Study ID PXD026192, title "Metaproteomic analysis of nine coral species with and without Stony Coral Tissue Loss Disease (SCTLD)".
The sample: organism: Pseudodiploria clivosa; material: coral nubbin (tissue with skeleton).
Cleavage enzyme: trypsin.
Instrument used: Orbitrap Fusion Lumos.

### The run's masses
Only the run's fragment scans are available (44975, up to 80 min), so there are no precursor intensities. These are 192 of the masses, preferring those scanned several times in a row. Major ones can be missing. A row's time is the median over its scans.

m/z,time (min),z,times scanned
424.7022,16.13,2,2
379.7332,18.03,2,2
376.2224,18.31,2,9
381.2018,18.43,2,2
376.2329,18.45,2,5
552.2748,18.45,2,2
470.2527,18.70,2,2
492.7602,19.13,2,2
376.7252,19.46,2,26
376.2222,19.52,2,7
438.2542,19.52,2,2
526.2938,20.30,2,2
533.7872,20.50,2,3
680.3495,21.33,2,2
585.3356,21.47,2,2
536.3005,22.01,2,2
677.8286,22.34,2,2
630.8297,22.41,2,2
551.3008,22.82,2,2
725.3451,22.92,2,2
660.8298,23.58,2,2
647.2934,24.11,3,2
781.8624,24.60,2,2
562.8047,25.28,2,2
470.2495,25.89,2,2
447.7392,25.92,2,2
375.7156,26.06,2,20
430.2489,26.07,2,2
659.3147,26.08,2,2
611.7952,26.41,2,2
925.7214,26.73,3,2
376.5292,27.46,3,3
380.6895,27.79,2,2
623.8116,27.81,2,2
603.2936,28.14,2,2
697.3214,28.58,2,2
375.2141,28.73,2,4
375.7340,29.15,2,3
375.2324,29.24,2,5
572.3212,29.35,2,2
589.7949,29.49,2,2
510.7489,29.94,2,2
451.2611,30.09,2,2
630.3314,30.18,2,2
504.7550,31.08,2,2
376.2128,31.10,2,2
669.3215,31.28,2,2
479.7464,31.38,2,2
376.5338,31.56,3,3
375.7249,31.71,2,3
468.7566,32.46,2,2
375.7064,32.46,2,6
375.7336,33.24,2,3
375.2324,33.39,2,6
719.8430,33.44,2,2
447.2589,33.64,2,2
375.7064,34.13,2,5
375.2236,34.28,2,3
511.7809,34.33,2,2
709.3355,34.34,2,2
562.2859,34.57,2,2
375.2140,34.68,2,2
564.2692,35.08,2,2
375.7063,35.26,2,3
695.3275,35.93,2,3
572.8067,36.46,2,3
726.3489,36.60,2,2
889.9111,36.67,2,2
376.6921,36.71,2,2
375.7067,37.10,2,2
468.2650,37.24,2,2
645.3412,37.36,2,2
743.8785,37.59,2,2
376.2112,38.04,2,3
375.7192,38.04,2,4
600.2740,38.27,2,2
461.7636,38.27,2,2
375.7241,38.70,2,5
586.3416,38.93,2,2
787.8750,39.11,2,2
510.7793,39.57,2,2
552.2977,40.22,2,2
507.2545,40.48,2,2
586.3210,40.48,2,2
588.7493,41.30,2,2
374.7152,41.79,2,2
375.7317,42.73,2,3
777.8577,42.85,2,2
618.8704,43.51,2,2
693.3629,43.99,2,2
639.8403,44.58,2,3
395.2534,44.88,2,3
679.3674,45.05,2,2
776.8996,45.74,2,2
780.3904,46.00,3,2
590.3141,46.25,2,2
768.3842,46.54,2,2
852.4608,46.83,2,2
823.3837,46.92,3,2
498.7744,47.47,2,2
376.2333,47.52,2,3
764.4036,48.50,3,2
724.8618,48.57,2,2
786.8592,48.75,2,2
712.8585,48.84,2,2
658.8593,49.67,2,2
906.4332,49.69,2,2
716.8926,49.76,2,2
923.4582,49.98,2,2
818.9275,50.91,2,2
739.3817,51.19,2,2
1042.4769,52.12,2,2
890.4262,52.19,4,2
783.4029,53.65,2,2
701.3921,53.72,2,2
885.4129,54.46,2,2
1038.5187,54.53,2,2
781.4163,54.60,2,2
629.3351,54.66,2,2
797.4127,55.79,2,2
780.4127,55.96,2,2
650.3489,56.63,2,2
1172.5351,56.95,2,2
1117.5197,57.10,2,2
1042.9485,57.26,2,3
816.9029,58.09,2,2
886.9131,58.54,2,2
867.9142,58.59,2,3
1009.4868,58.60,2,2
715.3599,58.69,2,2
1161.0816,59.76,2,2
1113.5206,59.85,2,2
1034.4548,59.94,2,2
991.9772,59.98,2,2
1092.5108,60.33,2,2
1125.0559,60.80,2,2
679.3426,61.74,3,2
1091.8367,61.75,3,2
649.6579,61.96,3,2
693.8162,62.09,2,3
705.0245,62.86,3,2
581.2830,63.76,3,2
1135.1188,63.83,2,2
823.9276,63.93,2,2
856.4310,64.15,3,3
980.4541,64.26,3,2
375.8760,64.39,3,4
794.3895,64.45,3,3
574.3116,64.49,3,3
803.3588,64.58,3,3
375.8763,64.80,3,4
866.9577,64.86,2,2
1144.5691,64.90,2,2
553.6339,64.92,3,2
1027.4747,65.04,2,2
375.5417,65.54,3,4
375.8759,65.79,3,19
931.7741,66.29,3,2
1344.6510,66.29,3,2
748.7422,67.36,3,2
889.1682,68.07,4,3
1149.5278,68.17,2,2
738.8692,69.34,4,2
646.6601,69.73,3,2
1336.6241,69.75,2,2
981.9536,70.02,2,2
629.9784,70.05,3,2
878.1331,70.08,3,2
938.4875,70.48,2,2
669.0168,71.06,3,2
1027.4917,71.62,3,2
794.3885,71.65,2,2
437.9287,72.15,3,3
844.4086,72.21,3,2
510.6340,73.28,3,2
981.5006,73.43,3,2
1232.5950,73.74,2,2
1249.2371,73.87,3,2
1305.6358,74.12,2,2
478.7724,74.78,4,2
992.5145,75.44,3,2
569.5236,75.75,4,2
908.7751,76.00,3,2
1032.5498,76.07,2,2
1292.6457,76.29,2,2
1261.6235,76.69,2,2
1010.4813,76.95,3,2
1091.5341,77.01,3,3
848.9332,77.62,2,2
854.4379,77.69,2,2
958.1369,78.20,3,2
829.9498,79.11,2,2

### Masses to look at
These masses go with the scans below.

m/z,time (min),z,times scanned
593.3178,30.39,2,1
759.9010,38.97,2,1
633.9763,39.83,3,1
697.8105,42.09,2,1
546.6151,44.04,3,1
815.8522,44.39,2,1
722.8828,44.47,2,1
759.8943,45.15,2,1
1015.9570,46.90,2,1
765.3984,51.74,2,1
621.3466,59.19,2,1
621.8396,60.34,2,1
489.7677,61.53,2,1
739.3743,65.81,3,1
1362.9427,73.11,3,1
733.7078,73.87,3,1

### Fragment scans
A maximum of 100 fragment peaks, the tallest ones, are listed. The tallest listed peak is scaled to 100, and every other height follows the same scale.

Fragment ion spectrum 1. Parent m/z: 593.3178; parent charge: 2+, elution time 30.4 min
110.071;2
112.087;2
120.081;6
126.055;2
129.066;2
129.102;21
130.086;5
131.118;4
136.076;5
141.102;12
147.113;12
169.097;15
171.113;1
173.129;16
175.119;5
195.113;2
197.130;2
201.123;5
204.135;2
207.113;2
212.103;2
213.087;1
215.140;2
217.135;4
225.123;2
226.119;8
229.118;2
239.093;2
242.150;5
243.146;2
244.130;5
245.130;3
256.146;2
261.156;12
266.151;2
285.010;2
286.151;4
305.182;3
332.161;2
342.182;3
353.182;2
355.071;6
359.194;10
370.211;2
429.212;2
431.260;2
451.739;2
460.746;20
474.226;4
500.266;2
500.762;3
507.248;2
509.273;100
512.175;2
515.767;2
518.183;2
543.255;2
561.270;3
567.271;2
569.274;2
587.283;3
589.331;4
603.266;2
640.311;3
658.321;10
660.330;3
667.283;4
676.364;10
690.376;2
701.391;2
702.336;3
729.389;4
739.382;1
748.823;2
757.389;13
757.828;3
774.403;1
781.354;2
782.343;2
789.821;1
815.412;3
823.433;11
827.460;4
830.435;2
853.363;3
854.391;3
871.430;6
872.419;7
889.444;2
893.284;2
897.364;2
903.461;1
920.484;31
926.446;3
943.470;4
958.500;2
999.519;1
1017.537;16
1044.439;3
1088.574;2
Matched peaks: 147.113 [y1], 261.156 [y2], 431.260 [y4], 589.331 [y6], 676.364 [y7], 823.433 [y8], 920.484 [y9], 460.746 [y9(2+)], 1017.537 [y10], 509.273 [y10(2+)], 1088.574 [y11], 169.097 [b2], 266.151 [b3], 129.102 [y1-H2O], 130.086 [y1-NH3], 243.146 [y2-H2O], 244.130 [y2-NH3], 903.461 [y9-NH3], 451.739 [y9-H2O(2+)], 999.519 [y10-H2O], 500.266 [y10-H2O(2+)], 500.762 [y10-NH3(2+)], 141.102 [a2], 171.113 [AV internal], 195.113 [PP internal], 217.135 [PF-CO internal], 245.130 [PF internal], 332.161 [PFS internal], 342.182 [PPF internal], 429.212 [PPFS internal], 561.270 [PFSGTA internal], 587.283 [PPFSGT internal], 120.081 [imm F]
Leading candidate: PAPPFSGTAVNK
Est. probability: 0.99
Not ruled out: n/a

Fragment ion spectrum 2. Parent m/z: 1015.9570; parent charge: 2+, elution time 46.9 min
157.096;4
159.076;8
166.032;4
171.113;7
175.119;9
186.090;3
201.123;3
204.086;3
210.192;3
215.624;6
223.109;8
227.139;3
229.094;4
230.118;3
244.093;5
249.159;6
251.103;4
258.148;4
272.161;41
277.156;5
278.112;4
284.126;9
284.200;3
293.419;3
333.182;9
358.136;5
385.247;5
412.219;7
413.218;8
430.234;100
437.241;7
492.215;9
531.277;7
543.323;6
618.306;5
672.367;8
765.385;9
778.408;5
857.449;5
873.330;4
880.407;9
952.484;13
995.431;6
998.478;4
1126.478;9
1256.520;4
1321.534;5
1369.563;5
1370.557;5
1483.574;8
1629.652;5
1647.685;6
Matched peaks: 333.182 [y3], 430.234 [y4], 531.277 [y5], 618.306 [y6], 765.385 [y7], 880.407 [y8], 995.431 [y9], 1126.478 [y10], 1369.563 [y12], 1483.574 [y13], 159.076 [b2], 272.161 [b3], 385.247 [b4], 258.148 [y2-H2O], 412.219 [y4-H2O], 1629.652 [y14-NH3], 171.113 [GI internal], 229.094 [NN internal], 244.093 [NE internal], 249.159 [IY-CO internal], 277.156 [IY internal], 278.112 [YN internal], 284.126 [PGE internal], 284.200 [GII internal], 358.136 [NNE internal], 1370.557 [y12 iso1]
Leading candidate: TGIIYNNEMDDFSTPGEK
Est. probability: 0.99
Not ruled out: n/a

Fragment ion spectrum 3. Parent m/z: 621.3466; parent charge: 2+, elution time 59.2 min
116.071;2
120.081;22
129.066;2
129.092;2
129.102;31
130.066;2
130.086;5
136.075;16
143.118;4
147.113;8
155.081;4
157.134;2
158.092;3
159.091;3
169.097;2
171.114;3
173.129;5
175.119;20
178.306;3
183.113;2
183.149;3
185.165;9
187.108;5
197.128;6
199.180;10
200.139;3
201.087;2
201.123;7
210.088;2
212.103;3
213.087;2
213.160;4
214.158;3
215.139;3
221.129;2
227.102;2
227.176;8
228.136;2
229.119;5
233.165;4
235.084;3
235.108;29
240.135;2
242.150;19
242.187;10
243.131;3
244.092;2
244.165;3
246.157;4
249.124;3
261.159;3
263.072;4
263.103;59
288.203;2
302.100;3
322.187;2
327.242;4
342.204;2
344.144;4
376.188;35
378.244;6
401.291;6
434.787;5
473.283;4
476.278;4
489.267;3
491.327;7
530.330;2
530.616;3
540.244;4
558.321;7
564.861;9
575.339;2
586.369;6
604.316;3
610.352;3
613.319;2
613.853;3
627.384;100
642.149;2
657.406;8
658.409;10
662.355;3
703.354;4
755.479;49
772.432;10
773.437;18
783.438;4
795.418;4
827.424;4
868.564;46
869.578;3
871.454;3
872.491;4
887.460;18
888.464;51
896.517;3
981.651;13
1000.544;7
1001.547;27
Matched peaks: 175.119 [y1], 246.157 [y2], 473.283 [y4], 586.369 [y5], 657.406 [y6], 772.432 [y7], 887.460 [y8], 1000.544 [y9], 129.066 [b2], 242.150 [b3], 158.092 [y1-NH3], 214.158 [a3]
Leading candidate: AGLLDDALNLAR
Est. probability: 0.90
Not ruled out: n/a

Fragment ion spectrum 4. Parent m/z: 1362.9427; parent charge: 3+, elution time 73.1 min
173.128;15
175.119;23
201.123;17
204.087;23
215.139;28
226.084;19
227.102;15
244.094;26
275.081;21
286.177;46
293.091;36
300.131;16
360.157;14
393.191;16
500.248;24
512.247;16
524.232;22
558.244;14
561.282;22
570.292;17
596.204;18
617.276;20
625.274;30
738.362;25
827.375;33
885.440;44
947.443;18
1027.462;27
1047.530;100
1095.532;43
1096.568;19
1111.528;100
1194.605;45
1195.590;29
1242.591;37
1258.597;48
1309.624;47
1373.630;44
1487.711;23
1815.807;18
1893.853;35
Matched peaks: 175.119 [y1], 393.191 [y3], 524.232 [y4], 625.274 [y5], 738.362 [y6], 885.440 [y7], 1111.528 [y9], 1258.597 [y10], 1373.630 [y11], 201.123 [b2], 500.248 [b5], 827.375 [b8], 1027.462 [b10], 561.282 [y5-CH4SO], 1047.530 [y9-CH4SO], 1194.605 [y10-CH4SO], 1309.624 [y11-CH4SO], 173.128 [a2], 244.094 [ADG internal], 300.131 [GQN internal], 360.157 [MIN(+0.98) internal]
Leading candidate: SLGQNPTEAELQNMIN(+0.98)EVDADGN(+0.98)GTIDFPEFLTMM(+15.99)AR
Est. probability: 0.35
Not ruled out: SLGQNPTEAELQN(+0.98)MINEVDADGN(+0.98)GTIDFPEFLTMM(+15.99)AR, probability 0.35; SLGQNPTEAELQN(+0.98)MIN(+0.98)EVDADGNGTIDFPEFLTMM(+15.99)AR, probability 0.05; SLGQNPTEAELQ(+0.98)NMINEVDADGN(+0.98)GTIDFPEFLTMM(+15.99)AR, probability 0.05

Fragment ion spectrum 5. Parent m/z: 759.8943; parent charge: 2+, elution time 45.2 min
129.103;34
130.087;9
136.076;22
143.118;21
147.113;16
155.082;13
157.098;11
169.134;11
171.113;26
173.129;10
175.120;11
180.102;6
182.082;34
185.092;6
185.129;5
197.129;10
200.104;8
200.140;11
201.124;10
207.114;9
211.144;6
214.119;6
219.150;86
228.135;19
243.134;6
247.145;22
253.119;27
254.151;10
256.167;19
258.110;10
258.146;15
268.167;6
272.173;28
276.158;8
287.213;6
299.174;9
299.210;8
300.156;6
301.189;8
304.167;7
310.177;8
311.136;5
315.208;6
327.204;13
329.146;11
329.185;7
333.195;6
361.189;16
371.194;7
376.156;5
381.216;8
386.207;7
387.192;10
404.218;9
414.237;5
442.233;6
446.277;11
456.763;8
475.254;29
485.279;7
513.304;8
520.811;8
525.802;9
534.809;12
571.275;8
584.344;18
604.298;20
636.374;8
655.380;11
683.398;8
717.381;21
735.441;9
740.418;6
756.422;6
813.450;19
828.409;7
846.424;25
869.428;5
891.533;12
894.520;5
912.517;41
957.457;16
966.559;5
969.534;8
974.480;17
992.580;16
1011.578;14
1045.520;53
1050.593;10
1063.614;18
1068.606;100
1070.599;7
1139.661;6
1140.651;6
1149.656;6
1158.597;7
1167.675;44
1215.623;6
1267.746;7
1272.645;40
Matched peaks: 147.113 [y1], 276.158 [y2], 404.218 [y3], 475.254 [y4], 604.298 [y5], 717.381 [y6], 846.424 [y7], 974.480 [y8], 1045.520 [y9], 1158.597 [y10], 1215.623 [y11], 1272.645 [y12], 247.145 [b2], 304.167 [b3], 361.189 [b4], 129.103 [y1-H2O], 130.087 [y1-NH3], 258.146 [y2-H2O], 386.207 [y3-H2O], 387.192 [y3-NH3], 828.409 [y7-H2O], 957.457 [y8-NH3], 219.150 [a2], 333.195 [a4], 214.119 [VGG internal], 228.135 [GGI internal], 299.174 [GGIA internal], 311.136 [AQE-H2O internal], 327.204 [VGGI internal], 329.146 [AQE internal], 371.194 [QEL internal], 442.233 [IAQE internal]
Leading candidate: FVGGIAQELEAQEK
Est. probability: 0.99
Not ruled out: n/a

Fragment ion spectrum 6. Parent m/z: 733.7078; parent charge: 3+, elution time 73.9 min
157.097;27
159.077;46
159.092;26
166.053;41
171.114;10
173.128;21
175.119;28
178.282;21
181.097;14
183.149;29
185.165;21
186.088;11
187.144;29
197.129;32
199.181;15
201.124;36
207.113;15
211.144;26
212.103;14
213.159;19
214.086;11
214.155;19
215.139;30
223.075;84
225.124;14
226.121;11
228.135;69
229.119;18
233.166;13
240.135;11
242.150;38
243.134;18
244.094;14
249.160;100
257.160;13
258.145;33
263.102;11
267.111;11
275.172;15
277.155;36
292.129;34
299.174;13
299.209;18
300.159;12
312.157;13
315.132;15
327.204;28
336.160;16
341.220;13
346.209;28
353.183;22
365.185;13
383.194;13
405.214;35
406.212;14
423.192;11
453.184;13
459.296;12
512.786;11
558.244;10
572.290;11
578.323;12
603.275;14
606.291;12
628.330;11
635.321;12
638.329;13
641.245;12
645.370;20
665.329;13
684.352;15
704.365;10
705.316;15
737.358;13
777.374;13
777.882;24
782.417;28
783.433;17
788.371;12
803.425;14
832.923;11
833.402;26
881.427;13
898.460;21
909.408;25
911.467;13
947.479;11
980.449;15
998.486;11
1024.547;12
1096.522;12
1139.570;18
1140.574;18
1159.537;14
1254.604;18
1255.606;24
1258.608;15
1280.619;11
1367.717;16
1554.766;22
Matched peaks: 275.172 [y2], 346.209 [y3], 459.296 [y4], 645.370 [y5], 782.417 [y6], 911.467 [y7], 1024.547 [y8], 512.786 [y8(2+)], 1139.570 [y9], 1254.604 [y10], 1367.717 [y11], 684.352 [y11(2+)], 777.374 [y13(2+)], 277.155 [b2], 405.214 [b3], 1554.766 [b13], 777.882 [b13(2+)], 257.160 [y2-H2O], 258.145 [y2-NH3], 249.160 [a2], 299.174 [LQG internal], 315.132 [QGE internal], 159.092 [imm W], 1140.574 [y9 iso1], 1255.606 [y10 iso1]
Leading candidate: LYQLQGEIDDLEHWIAQK
Est. probability: 0.99
Not ruled out: n/a

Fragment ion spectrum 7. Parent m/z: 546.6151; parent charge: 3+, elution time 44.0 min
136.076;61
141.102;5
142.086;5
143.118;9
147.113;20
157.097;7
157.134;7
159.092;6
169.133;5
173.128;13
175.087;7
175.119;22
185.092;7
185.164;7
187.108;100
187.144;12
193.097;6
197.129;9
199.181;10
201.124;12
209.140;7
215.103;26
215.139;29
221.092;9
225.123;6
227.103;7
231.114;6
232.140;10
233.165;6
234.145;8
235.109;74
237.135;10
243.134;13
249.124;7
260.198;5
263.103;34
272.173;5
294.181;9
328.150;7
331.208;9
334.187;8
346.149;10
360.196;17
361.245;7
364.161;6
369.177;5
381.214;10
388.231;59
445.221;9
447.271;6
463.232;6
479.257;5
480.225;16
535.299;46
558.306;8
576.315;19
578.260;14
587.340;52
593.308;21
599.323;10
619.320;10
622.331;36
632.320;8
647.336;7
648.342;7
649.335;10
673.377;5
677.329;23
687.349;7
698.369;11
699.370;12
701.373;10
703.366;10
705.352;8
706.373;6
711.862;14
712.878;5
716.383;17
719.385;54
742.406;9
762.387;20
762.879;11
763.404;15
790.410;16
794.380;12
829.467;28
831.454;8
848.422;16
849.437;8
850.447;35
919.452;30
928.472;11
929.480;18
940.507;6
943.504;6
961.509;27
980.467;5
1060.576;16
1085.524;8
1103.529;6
Matched peaks: 175.119 [y1], 232.140 [y2], 331.208 [y3], 388.231 [y4], 535.299 [y5], 622.331 [y6], 719.385 [y7], 360.196 [y7(2+)], 848.422 [y8], 961.509 [y9], 1060.576 [y10], 599.323 [y11(2+)], 215.103 [b2], 578.260 [b5], 677.329 [b6], 790.410 [b7], 919.452 [b8], 1103.529 [b10], 701.373 [y7-H2O], 943.504 [y9-H2O], 703.366 [y13-H2O(2+)], 1085.524 [b10-H2O], 187.108 [a2], 649.335 [a6], 334.187 [PHV internal], 346.149 [EPH-H2O internal], 364.161 [EPH internal], 447.271 [PHVI internal], 463.232 [VEPH internal], 576.315 [PHVIE internal]
Leading candidate: DVEPHVIEPSFGVGR
Est. probability: 0.99
Not ruled out: n/a

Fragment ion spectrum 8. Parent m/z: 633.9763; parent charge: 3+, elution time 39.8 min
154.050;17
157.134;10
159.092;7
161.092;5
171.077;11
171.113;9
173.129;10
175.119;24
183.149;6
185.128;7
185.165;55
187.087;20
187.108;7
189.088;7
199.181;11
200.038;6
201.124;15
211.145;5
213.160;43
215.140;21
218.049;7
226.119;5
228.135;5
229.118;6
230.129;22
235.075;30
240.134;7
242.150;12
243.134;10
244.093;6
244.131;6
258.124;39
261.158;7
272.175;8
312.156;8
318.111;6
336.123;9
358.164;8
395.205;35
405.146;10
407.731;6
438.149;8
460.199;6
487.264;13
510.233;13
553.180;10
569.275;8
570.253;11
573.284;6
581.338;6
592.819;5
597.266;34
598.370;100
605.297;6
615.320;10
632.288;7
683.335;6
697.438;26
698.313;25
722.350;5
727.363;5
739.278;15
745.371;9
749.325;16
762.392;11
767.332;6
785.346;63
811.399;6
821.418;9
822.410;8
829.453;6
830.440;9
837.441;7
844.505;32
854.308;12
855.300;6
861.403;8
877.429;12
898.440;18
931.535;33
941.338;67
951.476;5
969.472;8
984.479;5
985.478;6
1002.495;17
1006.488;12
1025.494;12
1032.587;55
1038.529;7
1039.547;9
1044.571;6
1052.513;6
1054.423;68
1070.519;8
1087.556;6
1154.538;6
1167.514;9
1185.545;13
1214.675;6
Matched peaks: 175.119 [y1], 395.205 [y3], 510.233 [y4], 597.266 [y5], 698.313 [y6], 785.346 [y7], 898.440 [y8], 969.472 [y9], 1070.519 [y10], 1185.545 [y11], 258.124 [b2], 1002.495 [b9], 767.332 [y7-H2O], 1052.513 [y10-H2O], 569.275 [b5-H2O], 984.479 [b9-H2O], 985.478 [b9-NH3], 230.129 [a2], 336.123 [DYG internal], 159.092 [imm W]
Leading candidate: AWISEKDTALSTSDYGR
Est. probability: 0.99
Not ruled out: n/a

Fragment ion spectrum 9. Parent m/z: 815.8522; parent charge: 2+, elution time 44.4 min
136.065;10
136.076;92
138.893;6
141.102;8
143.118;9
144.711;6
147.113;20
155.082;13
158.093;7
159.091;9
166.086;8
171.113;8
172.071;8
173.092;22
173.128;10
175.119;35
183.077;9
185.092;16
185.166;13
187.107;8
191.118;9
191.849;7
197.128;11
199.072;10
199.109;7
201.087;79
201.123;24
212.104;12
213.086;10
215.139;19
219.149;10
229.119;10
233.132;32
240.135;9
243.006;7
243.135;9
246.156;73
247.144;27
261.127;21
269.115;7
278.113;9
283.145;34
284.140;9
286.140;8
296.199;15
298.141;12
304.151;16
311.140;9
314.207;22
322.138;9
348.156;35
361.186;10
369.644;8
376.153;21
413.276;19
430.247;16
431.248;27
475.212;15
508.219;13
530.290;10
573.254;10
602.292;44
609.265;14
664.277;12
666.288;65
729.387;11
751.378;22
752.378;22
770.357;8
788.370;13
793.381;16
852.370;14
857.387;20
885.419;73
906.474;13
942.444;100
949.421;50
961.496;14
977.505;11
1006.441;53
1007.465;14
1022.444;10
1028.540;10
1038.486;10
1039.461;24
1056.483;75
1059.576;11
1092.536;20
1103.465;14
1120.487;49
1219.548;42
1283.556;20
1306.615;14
Matched peaks: 175.119 [y1], 246.156 [y2], 361.186 [y3], 508.219 [y4], 609.265 [y5], 666.288 [y6], 852.370 [y7], 949.421 [y8], 475.212 [y8(2+)], 1006.441 [y9], 1120.487 [y10], 1283.556 [y11], 201.087 [b2], 348.156 [b3], 1022.444 [b9], 158.093 [y1-NH3], 602.292 [y6-CH4SO], 788.370 [y7-CH4SO], 885.419 [y8-CH4SO], 942.444 [y9-CH4SO], 1056.483 [y10-CH4SO], 1103.465 [y10-NH3], 1219.548 [y11-CH4SO], 183.077 [b2-H2O], 664.277 [b6-H2O], 173.092 [a2], 136.076 [imm Y], 159.091 [imm W]
Leading candidate: EAFYNGPWGTM(+15.99)N(+0.98)AR
Est. probability: 0.99
Not ruled out: n/a

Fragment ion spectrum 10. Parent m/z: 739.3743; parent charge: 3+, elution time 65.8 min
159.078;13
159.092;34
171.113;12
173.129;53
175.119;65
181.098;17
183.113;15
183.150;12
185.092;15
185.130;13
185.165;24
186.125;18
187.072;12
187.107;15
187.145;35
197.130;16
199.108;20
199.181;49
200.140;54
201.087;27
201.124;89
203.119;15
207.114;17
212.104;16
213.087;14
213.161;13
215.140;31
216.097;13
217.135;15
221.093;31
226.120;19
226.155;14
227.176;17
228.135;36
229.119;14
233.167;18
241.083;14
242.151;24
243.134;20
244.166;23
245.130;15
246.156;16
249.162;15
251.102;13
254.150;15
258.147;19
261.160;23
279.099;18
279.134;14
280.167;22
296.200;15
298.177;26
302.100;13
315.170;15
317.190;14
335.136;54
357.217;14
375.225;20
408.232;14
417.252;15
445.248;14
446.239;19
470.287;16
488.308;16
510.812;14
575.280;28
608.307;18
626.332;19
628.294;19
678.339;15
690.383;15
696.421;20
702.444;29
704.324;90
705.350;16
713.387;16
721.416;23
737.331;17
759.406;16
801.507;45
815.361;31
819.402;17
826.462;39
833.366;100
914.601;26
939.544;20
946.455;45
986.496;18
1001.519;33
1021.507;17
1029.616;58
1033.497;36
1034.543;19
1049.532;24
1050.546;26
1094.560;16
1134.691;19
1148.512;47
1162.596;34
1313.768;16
Matched peaks: 175.119 [y1], 246.156 [y2], 317.190 [y3], 446.239 [y4], 575.280 [y5], 704.324 [y6], 833.366 [y7], 946.455 [y8], 1033.497 [y9], 1148.512 [y10], 227.176 [b2], 826.462 [b7], 939.544 [b8], 470.287 [b8(2+)], 1021.507 [b18(2+)], 279.134 [y5-H2O(2+)], 815.361 [y7-H2O], 199.181 [a2], 357.217 [LKD internal]
Leading candidate: LLKDIQDLEDSLEEEEAAR
Est. probability: 0.99
Not ruled out: n/a

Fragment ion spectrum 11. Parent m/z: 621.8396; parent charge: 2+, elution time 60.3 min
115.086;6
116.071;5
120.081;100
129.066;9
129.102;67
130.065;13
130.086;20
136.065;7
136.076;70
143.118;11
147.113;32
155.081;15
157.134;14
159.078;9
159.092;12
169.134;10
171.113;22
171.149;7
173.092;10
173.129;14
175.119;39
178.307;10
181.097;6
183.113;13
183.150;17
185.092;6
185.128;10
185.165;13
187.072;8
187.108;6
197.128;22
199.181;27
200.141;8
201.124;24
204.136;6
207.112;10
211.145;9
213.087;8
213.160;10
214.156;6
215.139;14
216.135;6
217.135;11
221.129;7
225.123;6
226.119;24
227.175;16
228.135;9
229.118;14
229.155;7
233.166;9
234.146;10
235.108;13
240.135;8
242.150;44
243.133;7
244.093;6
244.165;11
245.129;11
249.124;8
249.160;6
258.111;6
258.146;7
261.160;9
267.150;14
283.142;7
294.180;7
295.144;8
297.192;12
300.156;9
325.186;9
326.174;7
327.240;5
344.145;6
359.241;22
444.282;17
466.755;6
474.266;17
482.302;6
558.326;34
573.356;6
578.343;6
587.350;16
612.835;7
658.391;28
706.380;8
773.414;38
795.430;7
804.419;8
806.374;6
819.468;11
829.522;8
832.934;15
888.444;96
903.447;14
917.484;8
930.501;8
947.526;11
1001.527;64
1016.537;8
Relative to scan 3, the neutral mass is about 0.99 Da heavier. Recurring here: that scan's b2, b3 and y1. Shifted by that mass: that scan's y4 to 474.266, y5 to 587.350, y6 to 658.391, y7 to 773.414, y8 to 888.444.
Matched peaks: 175.119 [y1], 359.241 [y3], 474.266 [y4], 587.350 [y5], 658.391 [y6], 773.414 [y7], 888.444 [y8], 1001.527 [y9], 129.066 [b2], 242.150 [b3], 214.156 [a3], 612.835 [parent-H2O(2+)], 300.156 [DAL internal], 344.145 [LDD internal]
Leading candidate: AGLLDDALN(+0.98)LAR
Est. probability: 0.99
Not ruled out: n/a

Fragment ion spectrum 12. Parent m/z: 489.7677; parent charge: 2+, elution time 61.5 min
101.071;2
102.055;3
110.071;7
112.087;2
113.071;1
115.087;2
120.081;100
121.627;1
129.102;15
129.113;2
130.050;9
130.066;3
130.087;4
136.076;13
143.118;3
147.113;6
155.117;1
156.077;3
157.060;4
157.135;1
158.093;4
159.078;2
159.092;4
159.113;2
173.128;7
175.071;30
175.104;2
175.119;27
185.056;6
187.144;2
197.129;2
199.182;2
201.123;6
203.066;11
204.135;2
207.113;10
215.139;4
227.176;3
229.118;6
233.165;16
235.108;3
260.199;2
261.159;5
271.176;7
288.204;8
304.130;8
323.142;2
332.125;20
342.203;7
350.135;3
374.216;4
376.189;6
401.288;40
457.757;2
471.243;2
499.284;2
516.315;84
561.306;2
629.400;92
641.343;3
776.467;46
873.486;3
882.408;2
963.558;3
Matched peaks: 175.119 [y1], 288.204 [y2], 401.288 [y3], 516.315 [y4], 629.400 [y5], 776.467 [y6], 203.066 [b2], 350.135 [b3], 158.093 [y1-NH3], 271.176 [y2-NH3], 499.284 [y4-NH3], 185.056 [b2-H2O], 332.125 [b3-H2O], 175.071 [a2], 199.182 [LI-CO internal], 201.123 [LD-CO internal], 207.113 [SF-CO internal], 227.176 [LI internal], 229.118 [LD internal], 233.165 [FL-CO internal], 235.108 [SF internal], 261.159 [FL internal], 342.203 [LDL internal], 376.189 [FLD internal], 112.087 [imm R-NH3], 120.081 [imm F], 129.113 [imm R]
Leading candidate: DSFLDLIR
Est. probability: 0.99
Not ruled out: n/a

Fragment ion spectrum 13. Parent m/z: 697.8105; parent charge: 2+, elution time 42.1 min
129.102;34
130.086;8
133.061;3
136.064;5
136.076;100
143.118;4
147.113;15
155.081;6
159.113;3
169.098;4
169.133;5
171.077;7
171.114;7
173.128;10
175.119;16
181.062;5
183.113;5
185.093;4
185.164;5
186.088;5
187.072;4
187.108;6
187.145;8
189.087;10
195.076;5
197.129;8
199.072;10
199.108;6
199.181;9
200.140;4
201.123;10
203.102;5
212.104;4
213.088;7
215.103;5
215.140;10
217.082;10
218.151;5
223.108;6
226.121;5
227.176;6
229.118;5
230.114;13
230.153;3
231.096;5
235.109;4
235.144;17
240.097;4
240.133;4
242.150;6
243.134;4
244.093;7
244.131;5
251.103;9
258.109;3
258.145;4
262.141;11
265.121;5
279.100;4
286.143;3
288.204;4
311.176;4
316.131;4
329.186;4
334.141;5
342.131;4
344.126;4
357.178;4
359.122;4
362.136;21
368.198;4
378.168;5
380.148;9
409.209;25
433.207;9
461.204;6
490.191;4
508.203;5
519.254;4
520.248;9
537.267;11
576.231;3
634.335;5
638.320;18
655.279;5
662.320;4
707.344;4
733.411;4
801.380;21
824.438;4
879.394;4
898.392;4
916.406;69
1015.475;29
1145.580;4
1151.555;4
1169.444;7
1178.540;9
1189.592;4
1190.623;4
Matched peaks: 147.113 [y1], 262.141 [y2], 409.209 [y3], 537.267 [y4], 638.320 [y5], 801.380 [y6], 916.406 [y7], 1015.475 [y8], 1178.540 [y9], 217.082 [b2], 380.148 [b3], 129.102 [y1-H2O], 130.086 [y1-NH3], 244.131 [y2-H2O], 519.254 [y4-H2O], 898.392 [y7-H2O], 199.072 [b2-H2O], 362.136 [b3-H2O], 461.204 [b4-H2O], 576.231 [b5-H2O], 189.087 [a2], 187.108 [VD-CO internal], 212.104 [TQ-H2O internal], 215.103 [VD internal], 223.108 [SY-CO internal], 230.114 [TQ internal], 251.103 [SY internal], 265.121 [YT internal], 279.100 [DY internal], 378.168 [YVD internal], 508.203 [DYTQ internal], 136.076 [imm Y]
Leading candidate: ESYVDYTQFDK
Est. probability: 0.99
Not ruled out: n/a

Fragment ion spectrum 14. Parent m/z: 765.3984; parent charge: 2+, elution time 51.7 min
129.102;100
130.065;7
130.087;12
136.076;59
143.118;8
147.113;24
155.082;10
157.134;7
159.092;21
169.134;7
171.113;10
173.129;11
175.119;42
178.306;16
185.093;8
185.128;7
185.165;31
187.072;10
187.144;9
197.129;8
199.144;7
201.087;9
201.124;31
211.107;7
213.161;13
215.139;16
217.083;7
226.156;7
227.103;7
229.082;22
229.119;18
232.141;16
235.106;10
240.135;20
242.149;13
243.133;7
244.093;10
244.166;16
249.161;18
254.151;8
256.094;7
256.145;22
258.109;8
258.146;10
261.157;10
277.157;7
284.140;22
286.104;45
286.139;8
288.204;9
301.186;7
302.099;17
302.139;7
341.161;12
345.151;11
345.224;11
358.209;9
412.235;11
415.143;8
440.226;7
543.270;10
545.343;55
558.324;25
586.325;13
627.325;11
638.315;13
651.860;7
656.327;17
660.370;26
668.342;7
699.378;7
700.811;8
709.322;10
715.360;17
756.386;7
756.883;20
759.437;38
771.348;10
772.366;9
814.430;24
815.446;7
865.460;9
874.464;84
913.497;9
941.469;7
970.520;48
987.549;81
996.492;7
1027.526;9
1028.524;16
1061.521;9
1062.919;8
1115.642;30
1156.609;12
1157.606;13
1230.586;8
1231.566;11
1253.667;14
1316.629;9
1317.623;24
Matched peaks: 147.113 [y1], 244.166 [y2], 358.209 [y3], 586.325 [y5], 715.360 [y6], 814.430 [y7], 913.497 [y8], 970.520 [y9], 1156.609 [y10], 1253.667 [y11], 627.325 [y11(2+)], 277.157 [b2], 815.446 [b7], 129.102 [y1-H2O], 130.087 [y1-NH3], 226.156 [y2-H2O], 249.161 [a2], 756.386 [parent-H2O(2+)], 756.883 [parent-NH3(2+)], 341.161 [PWG internal], 440.226 [PWGV internal], 668.342 [PWGVVE internal], 136.076 [imm Y], 159.092 [imm W], 1157.606 [y10 iso1]
Leading candidate: LYPWGVVEVENPK
Est. probability: 0.90
Not ruled out: n/a

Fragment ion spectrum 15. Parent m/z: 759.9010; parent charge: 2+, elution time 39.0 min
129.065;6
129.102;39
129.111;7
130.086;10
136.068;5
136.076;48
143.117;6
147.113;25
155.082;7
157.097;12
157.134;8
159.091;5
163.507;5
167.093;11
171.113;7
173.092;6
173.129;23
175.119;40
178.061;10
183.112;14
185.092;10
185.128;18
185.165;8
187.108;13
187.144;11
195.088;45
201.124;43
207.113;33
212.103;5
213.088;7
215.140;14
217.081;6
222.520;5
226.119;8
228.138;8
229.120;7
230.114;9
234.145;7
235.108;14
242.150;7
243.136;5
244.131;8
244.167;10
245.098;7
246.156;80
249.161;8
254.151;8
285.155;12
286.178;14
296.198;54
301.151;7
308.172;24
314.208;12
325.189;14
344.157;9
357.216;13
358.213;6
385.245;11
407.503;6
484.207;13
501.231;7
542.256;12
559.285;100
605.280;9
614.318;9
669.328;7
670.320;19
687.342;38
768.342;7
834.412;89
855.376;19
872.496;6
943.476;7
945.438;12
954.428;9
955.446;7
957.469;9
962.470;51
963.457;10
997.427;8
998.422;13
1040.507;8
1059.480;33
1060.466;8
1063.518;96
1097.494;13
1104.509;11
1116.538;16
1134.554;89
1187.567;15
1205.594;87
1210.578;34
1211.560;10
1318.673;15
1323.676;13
Matched peaks: 175.119 [y1], 246.156 [y2], 559.285 [y5], 687.342 [y6], 834.412 [y7], 962.470 [y8], 1063.518 [y9], 1134.554 [y10], 1205.594 [y11], 1318.673 [y12], 201.124 [b2], 314.208 [b3], 385.245 [b4], 344.157 [y3-NH3], 542.256 [y5-NH3], 669.328 [y6-H2O], 670.320 [y6-NH3], 945.438 [y8-NH3], 1116.538 [y10-H2O], 183.112 [b2-H2O], 296.198 [b3-H2O], 173.129 [a2], 155.082 [AT-H2O internal], 157.134 [IA-CO internal], 173.092 [AT internal], 185.128 [IA internal], 187.144 [TI-CO internal], 212.103 [TQ-H2O internal], 215.140 [TI internal], 217.081 [TD internal], 226.119 [QP internal], 230.114 [TQ internal], 244.131 [AAT internal], 286.178 [TIA internal], 301.151 [ATQ internal], 357.216 [TIAA internal]
Leading candidate: VTIAATQFQPTDAR
Est. probability: 0.99
Not ruled out: n/a

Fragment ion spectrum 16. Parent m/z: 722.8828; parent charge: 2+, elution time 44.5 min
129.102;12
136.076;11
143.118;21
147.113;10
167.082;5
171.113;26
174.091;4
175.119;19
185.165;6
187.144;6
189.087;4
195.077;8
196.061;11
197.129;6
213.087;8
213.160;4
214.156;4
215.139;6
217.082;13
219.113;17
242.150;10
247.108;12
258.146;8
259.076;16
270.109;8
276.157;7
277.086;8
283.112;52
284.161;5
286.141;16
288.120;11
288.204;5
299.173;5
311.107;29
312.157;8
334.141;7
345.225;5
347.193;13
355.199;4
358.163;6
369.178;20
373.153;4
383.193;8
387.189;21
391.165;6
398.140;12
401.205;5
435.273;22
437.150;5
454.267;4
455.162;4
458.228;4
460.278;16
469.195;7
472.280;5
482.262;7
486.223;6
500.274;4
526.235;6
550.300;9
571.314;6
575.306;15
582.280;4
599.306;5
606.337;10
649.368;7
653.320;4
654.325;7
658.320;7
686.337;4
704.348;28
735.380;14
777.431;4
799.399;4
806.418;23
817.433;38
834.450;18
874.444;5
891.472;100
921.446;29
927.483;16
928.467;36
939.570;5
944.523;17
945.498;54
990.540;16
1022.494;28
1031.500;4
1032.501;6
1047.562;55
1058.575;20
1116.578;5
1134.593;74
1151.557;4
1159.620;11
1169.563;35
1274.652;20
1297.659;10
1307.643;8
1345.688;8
Matched peaks: 147.113 [y1], 276.157 [y2], 347.193 [y3], 460.278 [y4], 575.306 [y5], 704.348 [y6], 817.433 [y7], 945.498 [y8], 1058.575 [y9], 1159.620 [y10], 1274.652 [y11], 1345.688 [y12], 171.113 [b2], 286.141 [b3], 387.189 [b4], 500.274 [b5], 129.102 [y1-H2O], 686.337 [y6-H2O], 927.483 [y8-H2O], 928.467 [y8-NH3], 571.314 [y10-H2O(2+)], 369.178 [b4-H2O], 482.262 [b5-H2O], 143.118 [a2], 258.146 [a3], 472.280 [a5], 270.109 [ADT-H2O internal], 288.120 [ADT internal], 358.163 [IED internal], 401.205 [ADTI internal], 458.228 [DTIQ internal], 486.223 [QIED internal]
Leading candidate: VADTIQIEDLAEK
Est. probability: 0.99
Not ruled out: n/a

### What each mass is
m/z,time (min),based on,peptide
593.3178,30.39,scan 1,PAPPFSGTAVNK
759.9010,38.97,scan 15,VTIAATQFQPTDAR
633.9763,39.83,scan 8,AWISEKDTALSTSDYGR
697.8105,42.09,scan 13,ESYVDYTQFDK
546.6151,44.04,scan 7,DVEPHVIEPSFGVGR
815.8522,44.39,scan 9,EAFYNGPWGTM(+15.99)N(+0.98)AR
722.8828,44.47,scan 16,VADTIQIEDLAEK
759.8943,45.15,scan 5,FVGGIAQELEAQEK
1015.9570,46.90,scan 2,TGIIYNNEMDDFSTPGEK
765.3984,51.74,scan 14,LYPWGVVEVENPK
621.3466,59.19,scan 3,AGLLDDALNLAR
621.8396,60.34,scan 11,AGLLDDALN(+0.98)LAR
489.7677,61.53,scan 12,DSFLDLIR
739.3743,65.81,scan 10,LLKDIQDLEDSLEEEEAAR
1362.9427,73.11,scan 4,SLGQNPTEAELQNMIN(+0.98)EVDADGN(+0.98)GTIDFPEFLTMM(+15.99)AR (site uncertain)
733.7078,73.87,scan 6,LYQLQGEIDDLEHWIAQK